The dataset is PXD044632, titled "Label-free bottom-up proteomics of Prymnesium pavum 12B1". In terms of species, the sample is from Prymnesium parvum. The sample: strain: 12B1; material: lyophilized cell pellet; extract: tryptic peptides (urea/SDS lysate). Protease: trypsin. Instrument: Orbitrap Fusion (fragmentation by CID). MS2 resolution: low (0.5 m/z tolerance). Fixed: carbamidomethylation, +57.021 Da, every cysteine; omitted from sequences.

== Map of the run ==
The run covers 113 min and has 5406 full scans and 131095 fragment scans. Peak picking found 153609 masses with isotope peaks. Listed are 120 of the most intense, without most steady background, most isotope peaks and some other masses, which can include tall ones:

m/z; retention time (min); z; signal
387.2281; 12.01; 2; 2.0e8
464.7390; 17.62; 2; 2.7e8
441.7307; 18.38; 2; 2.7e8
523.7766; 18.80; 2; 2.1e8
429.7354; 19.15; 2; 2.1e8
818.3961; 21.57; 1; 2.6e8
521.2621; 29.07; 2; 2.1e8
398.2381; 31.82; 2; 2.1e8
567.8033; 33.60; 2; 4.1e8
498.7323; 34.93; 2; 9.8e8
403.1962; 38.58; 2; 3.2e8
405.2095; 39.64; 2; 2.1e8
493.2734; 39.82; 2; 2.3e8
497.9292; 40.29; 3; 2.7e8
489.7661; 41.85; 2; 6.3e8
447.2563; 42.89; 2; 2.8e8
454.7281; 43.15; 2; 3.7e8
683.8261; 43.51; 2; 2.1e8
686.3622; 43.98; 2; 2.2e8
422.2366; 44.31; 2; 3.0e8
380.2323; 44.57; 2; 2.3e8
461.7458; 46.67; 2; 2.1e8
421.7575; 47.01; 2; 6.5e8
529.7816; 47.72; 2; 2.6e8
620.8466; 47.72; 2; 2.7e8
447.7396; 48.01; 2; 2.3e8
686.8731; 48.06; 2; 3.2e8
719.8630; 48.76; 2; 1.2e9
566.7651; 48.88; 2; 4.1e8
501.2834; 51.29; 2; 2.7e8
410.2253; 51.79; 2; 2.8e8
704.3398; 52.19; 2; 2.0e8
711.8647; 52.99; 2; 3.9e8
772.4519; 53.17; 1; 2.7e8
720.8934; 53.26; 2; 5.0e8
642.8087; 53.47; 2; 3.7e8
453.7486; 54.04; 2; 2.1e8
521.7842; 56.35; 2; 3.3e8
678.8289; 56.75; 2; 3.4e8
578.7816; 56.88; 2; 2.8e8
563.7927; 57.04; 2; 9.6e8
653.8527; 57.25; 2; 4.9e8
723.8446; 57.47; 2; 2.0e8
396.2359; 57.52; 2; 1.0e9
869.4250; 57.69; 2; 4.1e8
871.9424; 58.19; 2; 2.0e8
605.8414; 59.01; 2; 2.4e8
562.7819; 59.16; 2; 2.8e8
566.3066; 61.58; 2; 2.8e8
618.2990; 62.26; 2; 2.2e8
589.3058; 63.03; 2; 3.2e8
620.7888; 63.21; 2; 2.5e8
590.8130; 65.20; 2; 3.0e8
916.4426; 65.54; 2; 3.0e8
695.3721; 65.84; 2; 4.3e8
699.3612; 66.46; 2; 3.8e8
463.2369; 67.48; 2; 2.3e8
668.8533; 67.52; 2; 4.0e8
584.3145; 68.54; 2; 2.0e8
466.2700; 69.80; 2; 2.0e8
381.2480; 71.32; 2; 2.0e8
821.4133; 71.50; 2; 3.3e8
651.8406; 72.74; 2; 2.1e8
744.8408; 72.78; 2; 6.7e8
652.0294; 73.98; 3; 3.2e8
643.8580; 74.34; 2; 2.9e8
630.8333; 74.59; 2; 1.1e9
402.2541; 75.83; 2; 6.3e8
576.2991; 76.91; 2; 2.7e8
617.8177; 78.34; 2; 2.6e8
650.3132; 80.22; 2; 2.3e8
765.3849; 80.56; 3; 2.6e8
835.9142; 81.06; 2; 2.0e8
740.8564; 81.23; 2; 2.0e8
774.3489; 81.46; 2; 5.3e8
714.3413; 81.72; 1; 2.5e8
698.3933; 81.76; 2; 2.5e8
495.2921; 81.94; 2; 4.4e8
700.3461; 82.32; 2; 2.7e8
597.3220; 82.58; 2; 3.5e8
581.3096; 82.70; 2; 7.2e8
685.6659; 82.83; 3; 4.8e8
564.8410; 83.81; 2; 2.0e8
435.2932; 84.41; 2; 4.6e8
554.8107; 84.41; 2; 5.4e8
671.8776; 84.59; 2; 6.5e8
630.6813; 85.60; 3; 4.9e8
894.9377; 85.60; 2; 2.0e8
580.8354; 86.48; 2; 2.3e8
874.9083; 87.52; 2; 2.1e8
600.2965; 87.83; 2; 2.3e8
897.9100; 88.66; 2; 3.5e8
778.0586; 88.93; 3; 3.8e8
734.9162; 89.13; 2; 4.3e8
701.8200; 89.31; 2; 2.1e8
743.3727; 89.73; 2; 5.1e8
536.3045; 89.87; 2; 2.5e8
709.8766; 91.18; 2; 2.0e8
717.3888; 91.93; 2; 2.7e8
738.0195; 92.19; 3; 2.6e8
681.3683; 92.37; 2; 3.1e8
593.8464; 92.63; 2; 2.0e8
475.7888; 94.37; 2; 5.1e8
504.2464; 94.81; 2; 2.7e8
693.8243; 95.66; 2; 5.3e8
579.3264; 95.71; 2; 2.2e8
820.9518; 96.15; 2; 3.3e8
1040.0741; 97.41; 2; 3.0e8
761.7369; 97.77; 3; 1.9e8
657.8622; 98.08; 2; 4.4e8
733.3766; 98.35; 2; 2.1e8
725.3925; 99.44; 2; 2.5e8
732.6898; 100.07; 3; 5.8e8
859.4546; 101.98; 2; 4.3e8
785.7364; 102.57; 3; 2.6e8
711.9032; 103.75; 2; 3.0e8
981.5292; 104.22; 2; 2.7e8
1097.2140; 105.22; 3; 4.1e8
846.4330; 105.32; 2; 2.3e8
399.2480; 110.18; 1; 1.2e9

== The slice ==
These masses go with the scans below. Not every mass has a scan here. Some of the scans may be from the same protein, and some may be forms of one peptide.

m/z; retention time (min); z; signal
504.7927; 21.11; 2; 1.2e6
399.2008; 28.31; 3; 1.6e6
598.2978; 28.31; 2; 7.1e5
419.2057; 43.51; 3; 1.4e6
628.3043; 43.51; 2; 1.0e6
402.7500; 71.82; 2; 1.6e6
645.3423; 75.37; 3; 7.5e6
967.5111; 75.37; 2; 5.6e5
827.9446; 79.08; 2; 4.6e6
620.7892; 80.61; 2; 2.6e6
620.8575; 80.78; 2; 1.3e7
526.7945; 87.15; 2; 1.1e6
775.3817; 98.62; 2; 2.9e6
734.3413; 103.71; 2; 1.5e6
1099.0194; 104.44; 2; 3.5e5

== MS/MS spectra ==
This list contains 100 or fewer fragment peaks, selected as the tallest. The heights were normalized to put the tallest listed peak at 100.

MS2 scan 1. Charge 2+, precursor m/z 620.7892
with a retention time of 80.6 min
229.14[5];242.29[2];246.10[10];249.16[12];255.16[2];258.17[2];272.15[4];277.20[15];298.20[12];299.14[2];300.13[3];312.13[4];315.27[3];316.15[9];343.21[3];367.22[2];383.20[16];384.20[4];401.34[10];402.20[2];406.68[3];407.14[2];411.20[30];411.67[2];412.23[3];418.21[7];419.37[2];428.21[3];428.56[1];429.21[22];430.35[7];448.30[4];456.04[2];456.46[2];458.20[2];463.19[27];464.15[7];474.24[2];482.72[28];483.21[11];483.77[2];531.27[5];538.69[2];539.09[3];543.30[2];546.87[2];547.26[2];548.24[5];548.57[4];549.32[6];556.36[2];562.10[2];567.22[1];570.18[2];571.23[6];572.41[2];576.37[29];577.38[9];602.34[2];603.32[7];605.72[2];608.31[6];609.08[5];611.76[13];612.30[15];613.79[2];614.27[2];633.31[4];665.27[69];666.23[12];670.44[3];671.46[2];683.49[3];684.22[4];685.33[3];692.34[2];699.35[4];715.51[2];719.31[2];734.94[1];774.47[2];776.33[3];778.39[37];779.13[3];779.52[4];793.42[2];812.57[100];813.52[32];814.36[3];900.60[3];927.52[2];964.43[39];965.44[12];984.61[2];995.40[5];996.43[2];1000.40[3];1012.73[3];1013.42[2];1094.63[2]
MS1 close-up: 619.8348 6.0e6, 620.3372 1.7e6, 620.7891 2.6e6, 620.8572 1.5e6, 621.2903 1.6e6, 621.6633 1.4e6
Candidates:
  YLWIGCSDAR [high]
Protein: Carbonic anhydrase (AB1Y20_018854, A0AB34JPN4)
Assigned peaks: y6 (665.27); y8 (964.43); y7 (778.39); b4 (576.37); y8(2+) (482.72); b3 (463.19); b2 (277.20); p-H2O(2+) (611.76); y8 iso1 (965.44); y6 iso1 (666.23); a2 (249.16); y2 (246.10); b4 iso1 (577.38); b3 iso1 (464.15); y5 (608.31); a4 (548.24); b8 (995.40); y2-NH3 (229.14); y4 (448.30); b5 (633.31); y3-H2O (343.21); b8 iso1 (996.43)

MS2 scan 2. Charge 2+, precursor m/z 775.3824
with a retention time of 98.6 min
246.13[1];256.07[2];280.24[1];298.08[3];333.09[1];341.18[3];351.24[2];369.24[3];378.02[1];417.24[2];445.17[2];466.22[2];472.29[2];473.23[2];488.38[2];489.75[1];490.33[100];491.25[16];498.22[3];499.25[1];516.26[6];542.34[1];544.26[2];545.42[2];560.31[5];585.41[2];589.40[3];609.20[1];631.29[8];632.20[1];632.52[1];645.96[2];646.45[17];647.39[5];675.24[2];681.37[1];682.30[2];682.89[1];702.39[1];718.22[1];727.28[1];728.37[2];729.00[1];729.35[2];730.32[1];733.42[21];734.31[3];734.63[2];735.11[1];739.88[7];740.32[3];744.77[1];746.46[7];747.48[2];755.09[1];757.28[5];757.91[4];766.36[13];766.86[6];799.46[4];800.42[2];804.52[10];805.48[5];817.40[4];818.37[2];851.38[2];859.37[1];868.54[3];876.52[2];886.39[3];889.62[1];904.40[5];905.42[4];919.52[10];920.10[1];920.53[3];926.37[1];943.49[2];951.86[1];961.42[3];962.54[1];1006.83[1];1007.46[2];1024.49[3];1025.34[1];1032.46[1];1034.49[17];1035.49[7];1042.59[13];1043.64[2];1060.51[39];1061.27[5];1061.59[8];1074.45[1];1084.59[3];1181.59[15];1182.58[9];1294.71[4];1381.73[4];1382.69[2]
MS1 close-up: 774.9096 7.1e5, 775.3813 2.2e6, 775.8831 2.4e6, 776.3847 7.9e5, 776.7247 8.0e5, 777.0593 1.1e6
Candidates:
  APSLFDDASGVPFAR [high]
Protein: Uncharacterized protein (AB1Y20_013583, A0AB34IFI7)
Assigned peaks: y4 (490.33); b11 (1060.51); y7 (733.42); y6 (646.45); y10 (1034.49); y4 iso1 (491.25); y11 (1181.59); p-H2O(2+) (766.36); b11-H2O (1042.59); y8 (804.52); y9 (919.52); y11 iso1 (1182.58); b6 (631.29); y10 iso1 (1035.49); b7 (746.46); y14(2+) (739.88); b5 (516.26); y8 iso1 (805.48); y6 iso1 (647.39); b9 (904.40); b8 (817.40); y13 (1381.73); y12 (1294.71); b8-H2O (799.46); a4 (341.18); b9-H2O (886.39); b4 (369.24); b5-H2O (498.22); y7 iso1 (734.31); y5 (589.40); b10 (961.42); a9 (876.52); b7-H2O (728.37); y4-NH3 (473.23); b8-H2O iso1 (800.42); y13 iso1 (1382.69); b4-H2O (351.24); b11-H2O iso1 (1043.64); y4-H2O (472.29); b10-H2O (943.49); b7 iso1 (747.48); b8 iso1 (818.37); b6 iso1 (632.20); b5-H2O iso1 (499.25); b10 iso1 (962.54)

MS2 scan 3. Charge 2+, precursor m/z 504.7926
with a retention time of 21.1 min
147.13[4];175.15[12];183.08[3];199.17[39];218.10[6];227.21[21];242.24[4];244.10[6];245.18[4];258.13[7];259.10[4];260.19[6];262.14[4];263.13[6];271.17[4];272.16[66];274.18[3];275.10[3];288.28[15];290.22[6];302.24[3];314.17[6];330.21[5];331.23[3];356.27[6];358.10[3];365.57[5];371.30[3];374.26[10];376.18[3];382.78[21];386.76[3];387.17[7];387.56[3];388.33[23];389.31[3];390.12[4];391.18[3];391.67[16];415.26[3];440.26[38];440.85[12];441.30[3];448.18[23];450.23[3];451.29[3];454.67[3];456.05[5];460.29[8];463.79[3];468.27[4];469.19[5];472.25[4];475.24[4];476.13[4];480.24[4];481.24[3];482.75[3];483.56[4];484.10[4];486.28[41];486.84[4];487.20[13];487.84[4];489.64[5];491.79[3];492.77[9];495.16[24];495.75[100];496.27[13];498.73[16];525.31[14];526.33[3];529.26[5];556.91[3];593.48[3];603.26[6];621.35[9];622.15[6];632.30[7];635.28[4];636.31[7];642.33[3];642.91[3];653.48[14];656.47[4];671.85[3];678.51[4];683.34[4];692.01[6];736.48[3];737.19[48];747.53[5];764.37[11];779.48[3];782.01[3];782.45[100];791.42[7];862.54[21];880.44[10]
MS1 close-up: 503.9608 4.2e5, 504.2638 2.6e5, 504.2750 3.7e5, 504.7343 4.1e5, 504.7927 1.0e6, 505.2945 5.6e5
Candidates:
  LIEQHGLAK [high]
Protein: Uncharacterized protein (AB1Y20_013583, A0AB34IFI7)
Assigned peaks: y7 (782.45); p-H2O(2+) (495.75); a2 (199.17); y4 (388.33); b8 (862.54); y7-H2O(2+) (382.78); b2 (227.21); y7(2+) (391.67); y5 (525.31); y6 (653.48); y7-H2O (764.37); b5 (621.35); b7 (791.42); b3 (356.27); y2 (218.10); y1 (147.13); y4-NH3 (371.30); y5 iso1 (526.33); y4 iso1 (389.31)

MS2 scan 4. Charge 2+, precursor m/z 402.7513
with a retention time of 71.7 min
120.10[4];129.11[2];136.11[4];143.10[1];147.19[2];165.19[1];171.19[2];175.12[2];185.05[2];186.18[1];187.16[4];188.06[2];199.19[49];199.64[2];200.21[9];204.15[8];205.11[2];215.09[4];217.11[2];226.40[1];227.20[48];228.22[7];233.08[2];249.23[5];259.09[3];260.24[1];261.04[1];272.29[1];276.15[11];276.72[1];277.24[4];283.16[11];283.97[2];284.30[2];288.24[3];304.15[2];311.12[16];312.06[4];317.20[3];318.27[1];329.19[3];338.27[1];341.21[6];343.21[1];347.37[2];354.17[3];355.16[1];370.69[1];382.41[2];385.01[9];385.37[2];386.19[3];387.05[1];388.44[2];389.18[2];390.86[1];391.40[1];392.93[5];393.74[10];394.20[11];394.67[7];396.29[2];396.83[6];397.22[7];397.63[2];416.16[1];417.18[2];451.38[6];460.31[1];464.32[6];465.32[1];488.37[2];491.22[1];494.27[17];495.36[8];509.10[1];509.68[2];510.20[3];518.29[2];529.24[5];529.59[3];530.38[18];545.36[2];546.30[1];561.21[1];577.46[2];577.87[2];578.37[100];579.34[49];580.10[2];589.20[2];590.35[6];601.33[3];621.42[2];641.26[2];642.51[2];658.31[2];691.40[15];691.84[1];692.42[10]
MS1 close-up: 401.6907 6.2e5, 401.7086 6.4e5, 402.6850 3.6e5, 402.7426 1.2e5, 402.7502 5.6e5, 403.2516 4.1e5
Candidates:
  ILNFIGK [high]
Protein: Uncharacterized protein (AB1Y20_013583, A0AB34IFI7)
Assigned peaks: y5 (578.37); y5 iso1 (579.34); a2 (199.19); b2 (227.20); y6 (691.40); p-H2O(2+) (393.74); y2 (204.15); b3 (341.21); y4 (464.32); imm(F) (120.10); y2-NH3 (187.16); y3 (317.20); b5 (601.33); b4 (488.37); y4 iso1 (465.32)

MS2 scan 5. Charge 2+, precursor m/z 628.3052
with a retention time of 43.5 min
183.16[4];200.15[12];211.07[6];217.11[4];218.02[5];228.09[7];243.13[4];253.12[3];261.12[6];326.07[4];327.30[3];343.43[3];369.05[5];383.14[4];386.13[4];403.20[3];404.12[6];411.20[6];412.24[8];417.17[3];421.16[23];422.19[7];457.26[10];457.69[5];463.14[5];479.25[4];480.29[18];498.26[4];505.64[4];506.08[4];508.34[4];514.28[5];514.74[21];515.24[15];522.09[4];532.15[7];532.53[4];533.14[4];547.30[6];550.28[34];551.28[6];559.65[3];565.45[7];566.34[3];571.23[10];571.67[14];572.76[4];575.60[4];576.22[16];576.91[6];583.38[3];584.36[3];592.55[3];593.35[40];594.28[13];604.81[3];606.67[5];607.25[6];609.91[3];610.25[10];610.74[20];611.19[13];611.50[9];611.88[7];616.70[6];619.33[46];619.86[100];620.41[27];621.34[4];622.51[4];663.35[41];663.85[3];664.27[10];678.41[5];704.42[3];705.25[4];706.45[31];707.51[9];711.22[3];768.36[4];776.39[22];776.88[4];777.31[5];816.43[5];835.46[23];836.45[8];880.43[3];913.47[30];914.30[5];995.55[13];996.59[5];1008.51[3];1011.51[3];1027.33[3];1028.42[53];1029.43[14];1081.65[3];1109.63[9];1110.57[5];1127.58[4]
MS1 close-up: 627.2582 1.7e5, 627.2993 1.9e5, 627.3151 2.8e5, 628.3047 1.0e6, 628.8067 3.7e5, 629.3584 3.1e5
Candidates:
  NIDHLIECNK [high]
Protein: Carbonic anhydrase (AB1Y20_018854, A0AB34JPN4)
Assigned peaks: y8 (1028.42); p-H2O(2+) (619.33); y5 (663.35); b5 (593.35); y4 (550.28); b6 (706.45); y7 (913.47); b7 (835.46); y3 (421.16); y6 (776.39); y8(2+) (514.74); b4 (480.29); b5-NH3 (576.22); y8 iso1 (1029.43); y9(2+) (571.67); b8 (995.55); b5 iso1 (594.28); a2 (200.15); y7(2+) (457.26); b6 iso1 (707.51); b9 (1109.63); b7 iso1 (836.45); b2 (228.09); y3 iso1 (422.19); y4 iso1 (551.28); b2-NH3 (211.07); y2 (261.12); b4-NH3 (463.14); y7 iso1 (914.30); b9 iso1 (1110.57); a6 (678.41); b8 iso1 (996.59); b3-NH3 (326.07); y8-NH3 (1011.51); y3-H2O (403.20)

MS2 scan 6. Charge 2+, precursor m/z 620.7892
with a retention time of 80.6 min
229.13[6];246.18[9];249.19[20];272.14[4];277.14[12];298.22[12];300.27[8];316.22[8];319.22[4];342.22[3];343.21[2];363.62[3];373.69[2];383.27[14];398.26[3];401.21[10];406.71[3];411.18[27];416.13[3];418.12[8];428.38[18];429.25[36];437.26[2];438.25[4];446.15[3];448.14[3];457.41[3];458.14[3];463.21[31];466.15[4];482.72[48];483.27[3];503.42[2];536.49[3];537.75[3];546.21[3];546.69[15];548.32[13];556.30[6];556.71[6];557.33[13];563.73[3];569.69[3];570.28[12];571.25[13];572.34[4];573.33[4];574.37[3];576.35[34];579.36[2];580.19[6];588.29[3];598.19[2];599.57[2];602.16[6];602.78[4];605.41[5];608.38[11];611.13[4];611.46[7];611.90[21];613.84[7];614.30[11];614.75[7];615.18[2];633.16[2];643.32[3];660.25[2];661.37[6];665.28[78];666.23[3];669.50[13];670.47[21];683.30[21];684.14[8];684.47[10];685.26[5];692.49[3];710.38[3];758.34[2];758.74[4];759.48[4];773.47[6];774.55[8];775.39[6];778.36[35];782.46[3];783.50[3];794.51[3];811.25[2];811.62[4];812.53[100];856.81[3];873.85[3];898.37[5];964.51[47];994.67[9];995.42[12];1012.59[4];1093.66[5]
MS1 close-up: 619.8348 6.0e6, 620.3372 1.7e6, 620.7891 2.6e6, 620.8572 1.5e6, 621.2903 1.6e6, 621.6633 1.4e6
Same precursor as scan 1 and at about the same time. The peaks in common include scan 1's b8, y2, y4, y5, y6, y7, y8 and y8(2+).
Candidates:
  YLWIGCSDAR [high]
Protein: Carbonic anhydrase (AB1Y20_018854, A0AB34JPN4)
Assigned peaks: y6 (665.28); y8(2+) (482.72); y8 (964.51); y7 (778.36); b4 (576.35); b3 (463.21); p-H2O(2+) (611.90); a2 (249.19); a4 (548.32); b8 (995.42); b2 (277.14); y5 (608.38); y2 (246.18); y2-NH3 (229.13); y4 (448.14); y6 iso1 (666.23)

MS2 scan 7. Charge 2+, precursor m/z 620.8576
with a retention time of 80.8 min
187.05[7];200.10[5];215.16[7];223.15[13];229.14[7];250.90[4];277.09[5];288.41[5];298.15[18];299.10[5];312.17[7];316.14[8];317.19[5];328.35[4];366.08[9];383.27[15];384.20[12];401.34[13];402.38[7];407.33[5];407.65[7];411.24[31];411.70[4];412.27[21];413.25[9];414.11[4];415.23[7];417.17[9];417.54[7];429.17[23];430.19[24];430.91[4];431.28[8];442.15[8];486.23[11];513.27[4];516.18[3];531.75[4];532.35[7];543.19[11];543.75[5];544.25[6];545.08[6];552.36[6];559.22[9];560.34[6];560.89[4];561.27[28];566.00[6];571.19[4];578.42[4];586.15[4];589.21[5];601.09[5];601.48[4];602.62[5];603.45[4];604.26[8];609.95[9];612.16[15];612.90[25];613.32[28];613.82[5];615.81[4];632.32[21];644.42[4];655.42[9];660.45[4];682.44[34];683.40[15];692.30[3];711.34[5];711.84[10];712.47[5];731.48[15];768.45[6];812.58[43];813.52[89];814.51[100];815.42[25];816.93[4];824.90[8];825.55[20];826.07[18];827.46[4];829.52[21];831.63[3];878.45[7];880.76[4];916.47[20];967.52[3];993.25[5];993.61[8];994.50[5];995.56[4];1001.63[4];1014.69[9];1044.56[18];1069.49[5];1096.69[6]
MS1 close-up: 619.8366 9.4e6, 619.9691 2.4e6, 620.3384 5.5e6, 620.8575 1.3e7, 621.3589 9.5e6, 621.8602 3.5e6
Candidates: none found

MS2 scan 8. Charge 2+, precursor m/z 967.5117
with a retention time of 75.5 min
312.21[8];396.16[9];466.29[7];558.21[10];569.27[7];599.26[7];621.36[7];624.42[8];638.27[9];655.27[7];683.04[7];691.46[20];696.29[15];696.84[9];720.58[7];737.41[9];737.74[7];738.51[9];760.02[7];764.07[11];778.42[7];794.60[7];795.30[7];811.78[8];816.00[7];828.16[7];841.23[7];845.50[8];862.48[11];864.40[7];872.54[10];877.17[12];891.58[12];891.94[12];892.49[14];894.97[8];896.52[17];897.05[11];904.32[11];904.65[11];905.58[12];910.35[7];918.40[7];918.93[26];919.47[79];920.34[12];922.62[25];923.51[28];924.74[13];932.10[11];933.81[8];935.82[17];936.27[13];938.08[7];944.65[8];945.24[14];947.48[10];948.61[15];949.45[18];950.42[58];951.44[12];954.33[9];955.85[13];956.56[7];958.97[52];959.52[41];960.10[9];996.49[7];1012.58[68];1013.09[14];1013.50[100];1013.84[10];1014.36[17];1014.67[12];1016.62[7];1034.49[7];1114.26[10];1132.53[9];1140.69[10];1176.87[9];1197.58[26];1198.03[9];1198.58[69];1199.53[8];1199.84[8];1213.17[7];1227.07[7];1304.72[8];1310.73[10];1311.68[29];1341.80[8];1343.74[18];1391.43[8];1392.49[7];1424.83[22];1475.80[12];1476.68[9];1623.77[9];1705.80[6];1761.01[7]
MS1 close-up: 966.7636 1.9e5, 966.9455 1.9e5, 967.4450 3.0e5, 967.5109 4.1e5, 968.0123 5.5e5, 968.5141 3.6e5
Candidates:
  VPANEIIGQPSGNVFVHR [fairly high]
Protein: Carbonic anhydrase (AB1Y20_018854, A0AB34JPN4)
Assigned peaks: y9 (1012.58); p-H2O(2+) (958.97); y11 (1197.58); b9 (922.62); b9-NH3 (905.58); b9-H2O (904.65); y12 (1310.73); y10 (1140.69); y4 (558.21); b7 (737.41); b6 (624.42); y2 (312.21); b7-NH3 (720.58); y11(2+) (599.26); b8 (794.60)

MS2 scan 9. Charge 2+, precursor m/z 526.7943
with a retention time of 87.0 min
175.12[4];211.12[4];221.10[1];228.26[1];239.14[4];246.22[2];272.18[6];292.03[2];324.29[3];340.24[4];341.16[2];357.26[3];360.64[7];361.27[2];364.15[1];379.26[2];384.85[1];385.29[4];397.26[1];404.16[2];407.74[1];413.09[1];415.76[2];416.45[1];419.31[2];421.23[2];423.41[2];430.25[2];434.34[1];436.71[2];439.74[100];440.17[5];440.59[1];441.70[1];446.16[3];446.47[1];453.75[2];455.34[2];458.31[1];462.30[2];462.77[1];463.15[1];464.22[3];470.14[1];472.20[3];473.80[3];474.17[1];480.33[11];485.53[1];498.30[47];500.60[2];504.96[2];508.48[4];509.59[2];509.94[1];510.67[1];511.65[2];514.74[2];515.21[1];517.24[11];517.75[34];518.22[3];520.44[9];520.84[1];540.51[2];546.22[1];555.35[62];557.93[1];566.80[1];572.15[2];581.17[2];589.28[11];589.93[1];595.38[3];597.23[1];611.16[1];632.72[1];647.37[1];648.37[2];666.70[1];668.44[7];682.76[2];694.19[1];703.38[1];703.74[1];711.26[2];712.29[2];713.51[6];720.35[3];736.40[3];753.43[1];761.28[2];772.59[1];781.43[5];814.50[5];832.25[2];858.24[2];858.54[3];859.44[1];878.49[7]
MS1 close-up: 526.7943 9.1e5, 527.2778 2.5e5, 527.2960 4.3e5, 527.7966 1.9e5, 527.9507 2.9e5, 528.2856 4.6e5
Candidates:
  SSPLLPWPR [high]
Protein: Uncharacterized protein (AB1Y20_013583, A0AB34IFI7)
Assigned peaks: y7(2+) (439.74); y4 (555.35); b5 (498.30); p-H2O(2+) (517.75); b5-H2O (480.33); y5 (668.44); b4 (385.29); a4 (357.26); b6 (595.38)

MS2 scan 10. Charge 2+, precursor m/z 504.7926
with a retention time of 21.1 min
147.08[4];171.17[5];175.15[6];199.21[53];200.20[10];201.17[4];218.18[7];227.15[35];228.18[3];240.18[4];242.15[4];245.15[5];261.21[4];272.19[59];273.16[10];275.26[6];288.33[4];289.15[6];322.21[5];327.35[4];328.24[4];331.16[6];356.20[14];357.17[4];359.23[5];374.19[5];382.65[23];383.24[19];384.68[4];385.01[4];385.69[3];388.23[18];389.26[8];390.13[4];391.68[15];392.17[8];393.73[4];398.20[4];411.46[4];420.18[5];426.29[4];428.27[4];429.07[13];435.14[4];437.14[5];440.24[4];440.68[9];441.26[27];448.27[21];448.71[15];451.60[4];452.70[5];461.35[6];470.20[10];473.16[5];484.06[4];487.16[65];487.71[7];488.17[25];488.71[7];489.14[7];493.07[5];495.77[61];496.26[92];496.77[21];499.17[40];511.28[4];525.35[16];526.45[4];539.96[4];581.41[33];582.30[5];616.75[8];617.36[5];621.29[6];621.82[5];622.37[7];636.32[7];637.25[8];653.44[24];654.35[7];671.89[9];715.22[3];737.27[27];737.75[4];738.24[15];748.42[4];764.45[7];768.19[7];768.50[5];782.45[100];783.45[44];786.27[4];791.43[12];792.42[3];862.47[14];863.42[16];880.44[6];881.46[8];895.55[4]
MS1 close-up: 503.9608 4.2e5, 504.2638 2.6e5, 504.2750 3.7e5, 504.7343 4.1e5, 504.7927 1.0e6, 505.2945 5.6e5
The same precursor as scan 3 and at about the same time. Shared peaks include scan 3's b8, y1, y2, y4, y5, y6, y7 and y7(2+).
Candidates:
  LIEQHGLAK [high]
Protein: Uncharacterized protein (AB1Y20_013583, A0AB34IFI7)
Assigned peaks: y7 (782.45); p-H2O(2+) (496.26); a2 (199.21); y7 iso1 (783.45); b2 (227.15); y6 (653.44); y8(2+) (448.27); y4 (388.23); y5 (525.35); y7(2+) (391.68); b8 (862.47); b3 (356.20); b7 (791.43); y6-NH3 (636.32); y6 iso1 (654.35); y7-H2O (764.45); y2 (218.18); b5 (621.29); y3 (331.16); b3 iso1 (357.17); y5 iso1 (526.45); y1 (147.08); y8 (895.55); b7 iso1 (792.42)

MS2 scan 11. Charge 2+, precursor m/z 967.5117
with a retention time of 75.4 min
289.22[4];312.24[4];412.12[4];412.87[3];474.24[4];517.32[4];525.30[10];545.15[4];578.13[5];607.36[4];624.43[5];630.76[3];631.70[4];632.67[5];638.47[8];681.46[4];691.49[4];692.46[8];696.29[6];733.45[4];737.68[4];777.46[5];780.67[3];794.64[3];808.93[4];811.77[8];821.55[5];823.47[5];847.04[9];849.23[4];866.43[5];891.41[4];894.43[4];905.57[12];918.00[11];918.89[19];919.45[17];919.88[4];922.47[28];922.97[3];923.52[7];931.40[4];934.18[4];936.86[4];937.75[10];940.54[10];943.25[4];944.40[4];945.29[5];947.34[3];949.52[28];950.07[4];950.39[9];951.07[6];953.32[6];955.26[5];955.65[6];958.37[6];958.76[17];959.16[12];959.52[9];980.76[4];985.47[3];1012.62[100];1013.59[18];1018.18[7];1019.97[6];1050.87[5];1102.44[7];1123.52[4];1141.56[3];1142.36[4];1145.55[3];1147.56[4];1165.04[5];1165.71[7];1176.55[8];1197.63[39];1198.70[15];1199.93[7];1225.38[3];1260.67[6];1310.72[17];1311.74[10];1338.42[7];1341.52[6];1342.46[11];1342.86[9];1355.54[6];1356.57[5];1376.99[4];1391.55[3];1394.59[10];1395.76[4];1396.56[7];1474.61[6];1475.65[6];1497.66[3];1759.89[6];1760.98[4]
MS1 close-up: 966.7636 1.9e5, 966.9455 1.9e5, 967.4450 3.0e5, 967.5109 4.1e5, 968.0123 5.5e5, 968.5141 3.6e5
Same precursor as scan 8 and at about the same time. The peaks in common include scan 8's b6, b8, b9, y2, y9, y11 and y12.
Candidates:
  VPANEIIGQPSGNVFVHR [high]
Protein: Carbonic anhydrase (AB1Y20_018854, A0AB34JPN4)
Assigned peaks: y9 (1012.62); y11 (1197.63); b9 (922.47); y9 iso1 (1013.59); y12 (1310.72); p-H2O(2+) (958.76); y11 iso1 (1198.70); b9-NH3 (905.57); y17(2+) (918.00); y12 iso1 (1311.74); b13-NH3 (1260.67); b17 (1759.89); b8-NH3 (777.46); b6 (624.43); y2 (312.24); b6-NH3 (607.36); b17 iso1 (1760.98); y10-NH3 (1123.52); b8 (794.64); b12-H2O (1145.55)

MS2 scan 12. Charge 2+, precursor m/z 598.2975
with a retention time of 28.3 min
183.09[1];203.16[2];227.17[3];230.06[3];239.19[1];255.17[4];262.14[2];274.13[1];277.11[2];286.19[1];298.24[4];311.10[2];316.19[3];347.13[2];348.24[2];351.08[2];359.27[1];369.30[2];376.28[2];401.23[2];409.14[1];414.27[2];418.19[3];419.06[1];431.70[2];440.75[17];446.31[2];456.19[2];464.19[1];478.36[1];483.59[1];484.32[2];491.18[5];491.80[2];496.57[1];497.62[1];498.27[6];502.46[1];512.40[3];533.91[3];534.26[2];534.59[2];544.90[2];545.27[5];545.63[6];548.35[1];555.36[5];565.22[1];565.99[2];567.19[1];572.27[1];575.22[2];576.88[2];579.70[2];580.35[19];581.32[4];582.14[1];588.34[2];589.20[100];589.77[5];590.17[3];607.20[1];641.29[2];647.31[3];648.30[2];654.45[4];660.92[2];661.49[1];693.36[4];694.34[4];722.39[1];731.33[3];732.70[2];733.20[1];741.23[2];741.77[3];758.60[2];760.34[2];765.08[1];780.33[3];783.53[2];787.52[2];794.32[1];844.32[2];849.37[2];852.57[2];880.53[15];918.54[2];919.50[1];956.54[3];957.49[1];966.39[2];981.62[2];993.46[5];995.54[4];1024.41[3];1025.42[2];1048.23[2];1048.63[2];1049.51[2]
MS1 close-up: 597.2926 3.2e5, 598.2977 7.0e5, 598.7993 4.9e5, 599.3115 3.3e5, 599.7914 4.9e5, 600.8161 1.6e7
Candidates:
  EADPEVHASLK [high]
Protein: Uncharacterized protein (AB1Y20_013583, A0AB34IFI7)
Assigned peaks: p-H2O(2+) (589.20); y8(2+) (440.75); y8 (880.53); y9(2+) (498.27); y5 (555.36); b3-H2O (298.24); y6 (654.45); y9 (995.54); y10(2+) (533.91); b3 (316.19); y4 (418.19); b8 (849.37); y4-NH3 (401.23); b6 (641.29); y10-H2O (1048.63)

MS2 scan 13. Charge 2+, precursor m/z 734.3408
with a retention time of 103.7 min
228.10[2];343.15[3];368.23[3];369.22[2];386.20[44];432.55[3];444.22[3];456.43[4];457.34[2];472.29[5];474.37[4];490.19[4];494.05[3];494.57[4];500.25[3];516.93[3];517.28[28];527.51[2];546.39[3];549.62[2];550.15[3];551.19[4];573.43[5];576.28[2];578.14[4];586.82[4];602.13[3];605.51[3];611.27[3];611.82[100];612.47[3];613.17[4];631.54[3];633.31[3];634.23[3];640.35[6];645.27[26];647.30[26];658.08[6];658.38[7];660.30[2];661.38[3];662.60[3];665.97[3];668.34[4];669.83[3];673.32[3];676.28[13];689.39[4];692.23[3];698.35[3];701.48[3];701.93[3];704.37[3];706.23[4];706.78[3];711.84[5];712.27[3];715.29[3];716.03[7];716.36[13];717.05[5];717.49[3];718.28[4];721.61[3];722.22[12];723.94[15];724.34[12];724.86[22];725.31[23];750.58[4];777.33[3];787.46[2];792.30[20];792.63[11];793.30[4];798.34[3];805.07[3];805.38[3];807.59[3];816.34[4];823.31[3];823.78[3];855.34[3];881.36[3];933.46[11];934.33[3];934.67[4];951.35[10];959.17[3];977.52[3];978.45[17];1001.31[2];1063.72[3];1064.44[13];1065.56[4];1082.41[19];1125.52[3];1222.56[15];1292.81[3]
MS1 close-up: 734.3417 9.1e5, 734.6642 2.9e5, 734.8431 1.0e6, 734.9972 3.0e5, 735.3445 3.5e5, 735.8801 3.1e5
Candidates:
  SSAPFWFQMPNR [high]
Protein: Uncharacterized protein (AB1Y20_013583, A0AB34IFI7)
Assigned peaks: y9(2+) (611.82); y3 (386.20); y4 (517.28); y10(2+) (647.30); y5 (645.27); p-H2O(2+) (725.31); y6 (792.30); b9 (1082.41); y7 (978.45); y9 (1222.56); b9-H2O (1064.44); b6 (676.28); b8-H2O (933.46); b8 (951.35); b5-H2O (472.29); b9-H2O iso1 (1065.56); b5 (490.19); y8 (1125.52); b7 (823.31); b7-H2O (805.38); b4 (343.15); y4-NH3 (500.25); b3-H2O (228.10)

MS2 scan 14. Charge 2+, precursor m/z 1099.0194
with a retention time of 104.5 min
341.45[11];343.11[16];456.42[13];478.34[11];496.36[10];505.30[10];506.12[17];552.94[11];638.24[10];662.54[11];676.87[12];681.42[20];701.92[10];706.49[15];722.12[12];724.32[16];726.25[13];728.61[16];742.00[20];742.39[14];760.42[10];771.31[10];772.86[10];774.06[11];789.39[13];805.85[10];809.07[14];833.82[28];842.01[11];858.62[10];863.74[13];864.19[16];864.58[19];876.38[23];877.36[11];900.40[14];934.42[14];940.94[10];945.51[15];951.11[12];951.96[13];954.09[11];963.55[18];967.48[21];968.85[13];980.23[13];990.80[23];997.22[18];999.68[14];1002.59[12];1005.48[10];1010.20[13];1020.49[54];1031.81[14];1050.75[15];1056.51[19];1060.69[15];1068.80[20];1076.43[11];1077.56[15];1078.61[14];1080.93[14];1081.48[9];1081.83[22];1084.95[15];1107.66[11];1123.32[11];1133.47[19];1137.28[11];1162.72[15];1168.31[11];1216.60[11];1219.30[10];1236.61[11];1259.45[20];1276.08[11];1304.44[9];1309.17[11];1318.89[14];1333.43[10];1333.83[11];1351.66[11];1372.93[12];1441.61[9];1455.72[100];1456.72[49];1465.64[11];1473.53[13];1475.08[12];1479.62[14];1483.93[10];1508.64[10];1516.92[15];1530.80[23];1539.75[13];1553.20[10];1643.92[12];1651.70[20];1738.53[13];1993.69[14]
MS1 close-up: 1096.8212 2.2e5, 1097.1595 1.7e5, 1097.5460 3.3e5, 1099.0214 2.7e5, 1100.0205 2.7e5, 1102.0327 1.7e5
Candidates:
  YMATSIGLNLLGSSGPDETDR [high]
Protein: Uncharacterized protein (AB1Y20_013583, A0AB34IFI7)
Assigned peaks: y14-H2O (1455.72); y10 (1020.49); y14-H2O iso1 (1456.72); y15 (1530.80); y8 (876.38); y11 (1133.47); y9 (963.55); b7 (724.32); b9-NH3 (934.42); y7 (789.39); y19(2+) (951.96); y16 (1643.92); b12-H2O (1216.60); y8 iso1 (877.36); y7-H2O (771.31)

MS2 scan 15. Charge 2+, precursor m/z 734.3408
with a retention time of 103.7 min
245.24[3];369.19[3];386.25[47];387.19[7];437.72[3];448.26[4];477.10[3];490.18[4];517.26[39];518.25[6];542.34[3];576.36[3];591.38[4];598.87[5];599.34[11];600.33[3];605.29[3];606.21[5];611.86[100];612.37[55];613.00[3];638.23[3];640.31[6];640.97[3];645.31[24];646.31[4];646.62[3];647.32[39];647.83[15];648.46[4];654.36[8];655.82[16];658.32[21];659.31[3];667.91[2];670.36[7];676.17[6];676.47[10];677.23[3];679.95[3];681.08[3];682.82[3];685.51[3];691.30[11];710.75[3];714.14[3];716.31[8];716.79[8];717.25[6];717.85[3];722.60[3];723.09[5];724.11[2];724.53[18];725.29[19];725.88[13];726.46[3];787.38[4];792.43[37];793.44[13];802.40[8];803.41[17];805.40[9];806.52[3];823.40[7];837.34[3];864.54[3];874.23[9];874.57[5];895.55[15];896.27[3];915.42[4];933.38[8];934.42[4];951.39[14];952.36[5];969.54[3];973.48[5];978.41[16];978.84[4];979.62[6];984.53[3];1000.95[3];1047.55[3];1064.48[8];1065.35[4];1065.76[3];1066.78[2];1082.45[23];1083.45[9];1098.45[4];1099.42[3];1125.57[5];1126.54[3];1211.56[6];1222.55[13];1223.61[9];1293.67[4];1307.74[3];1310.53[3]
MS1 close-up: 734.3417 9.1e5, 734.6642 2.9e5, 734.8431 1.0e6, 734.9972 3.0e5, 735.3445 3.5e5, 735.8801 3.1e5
The same precursor as scan 13 and at about the same time. The peaks in common include scan 13's y4, y5, y6, y7, y8, y9, y9(2+) and y10(2+).
Candidates:
  SSAPFWFQMPNR [high]
Protein: Uncharacterized protein (AB1Y20_013583, A0AB34IFI7)
Assigned peaks: y9(2+) (611.86); y3 (386.25); y4 (517.26); y10(2+) (647.32); y6 (792.43); y5 (645.31); b9 (1082.45); b6-H2O (658.32); p-H2O(2+) (725.29); y7 (978.41); b8 (951.39); y9 (1222.55); y6 iso1 (793.44); y11(2+) (691.30); y9 iso1 (1223.61); b7-H2O (805.40); b9 iso1 (1083.45); b8-H2O (933.38); b9-H2O (1064.48); y3 iso1 (387.19); b7 (823.40); y4 iso1 (518.25); y8 (1125.57); b8 iso1 (952.36); y5 iso1 (646.31); b5 (490.18); b9-H2O iso1 (1065.35); y8 iso1 (1126.54); b6-H2O iso1 (659.31); y3-NH3 (369.19); b7-H2O iso1 (806.52)

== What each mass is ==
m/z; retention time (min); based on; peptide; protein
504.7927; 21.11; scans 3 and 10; LIEQHGLAK; Uncharacterized protein (A0AB34IFI7)
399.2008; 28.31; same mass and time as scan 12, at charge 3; EADPEVHASLK; Uncharacterized protein (A0AB34IFI7)
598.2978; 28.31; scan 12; EADPEVHASLK; Uncharacterized protein (A0AB34IFI7)
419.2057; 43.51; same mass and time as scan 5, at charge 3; NIDHLIECNK; Carbonic anhydrase (A0AB34JPN4)
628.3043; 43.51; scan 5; NIDHLIECNK; Carbonic anhydrase (A0AB34JPN4)
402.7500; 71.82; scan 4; ILNFIGK; Uncharacterized protein (A0AB34IFI7)
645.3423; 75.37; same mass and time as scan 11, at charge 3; VPANEIIGQPSGNVFVHR; Carbonic anhydrase (A0AB34JPN4)
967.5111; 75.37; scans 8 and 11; VPANEIIGQPSGNVFVHR; Carbonic anhydrase (A0AB34JPN4)
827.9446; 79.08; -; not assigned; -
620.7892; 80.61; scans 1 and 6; YLWIGCSDAR; Carbonic anhydrase (A0AB34JPN4)
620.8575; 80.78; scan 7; not assigned; -
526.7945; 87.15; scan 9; SSPLLPWPR; Uncharacterized protein (A0AB34IFI7)
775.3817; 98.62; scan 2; APSLFDDASGVPFAR; Uncharacterized protein (A0AB34IFI7)
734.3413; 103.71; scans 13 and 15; SSAPFWFQMPNR; Uncharacterized protein (A0AB34IFI7)
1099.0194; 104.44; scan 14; YMATSIGLNLLGSSGPDETDR; Uncharacterized protein (A0AB34IFI7)

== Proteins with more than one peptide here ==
- Scans 1, 5, 6, 8 and 11: 3 peptides of Carbonic anhydrase (AB1Y20_018854, A0AB34JPN4). These scans cover residues 59-68 and 89-116 of its 277 residues.
- Scans 2, 3, 4, 9, 10, 12, 13, 14 and 15: 7 peptides of Uncharacterized protein (AB1Y20_013583, A0AB34IFI7). These scans cover residues 4151-4161, 4597-4611, 4654-4665, 4727-4747, 4923-4931, 5248-5254 and 5745-5753 of its 5756 residues.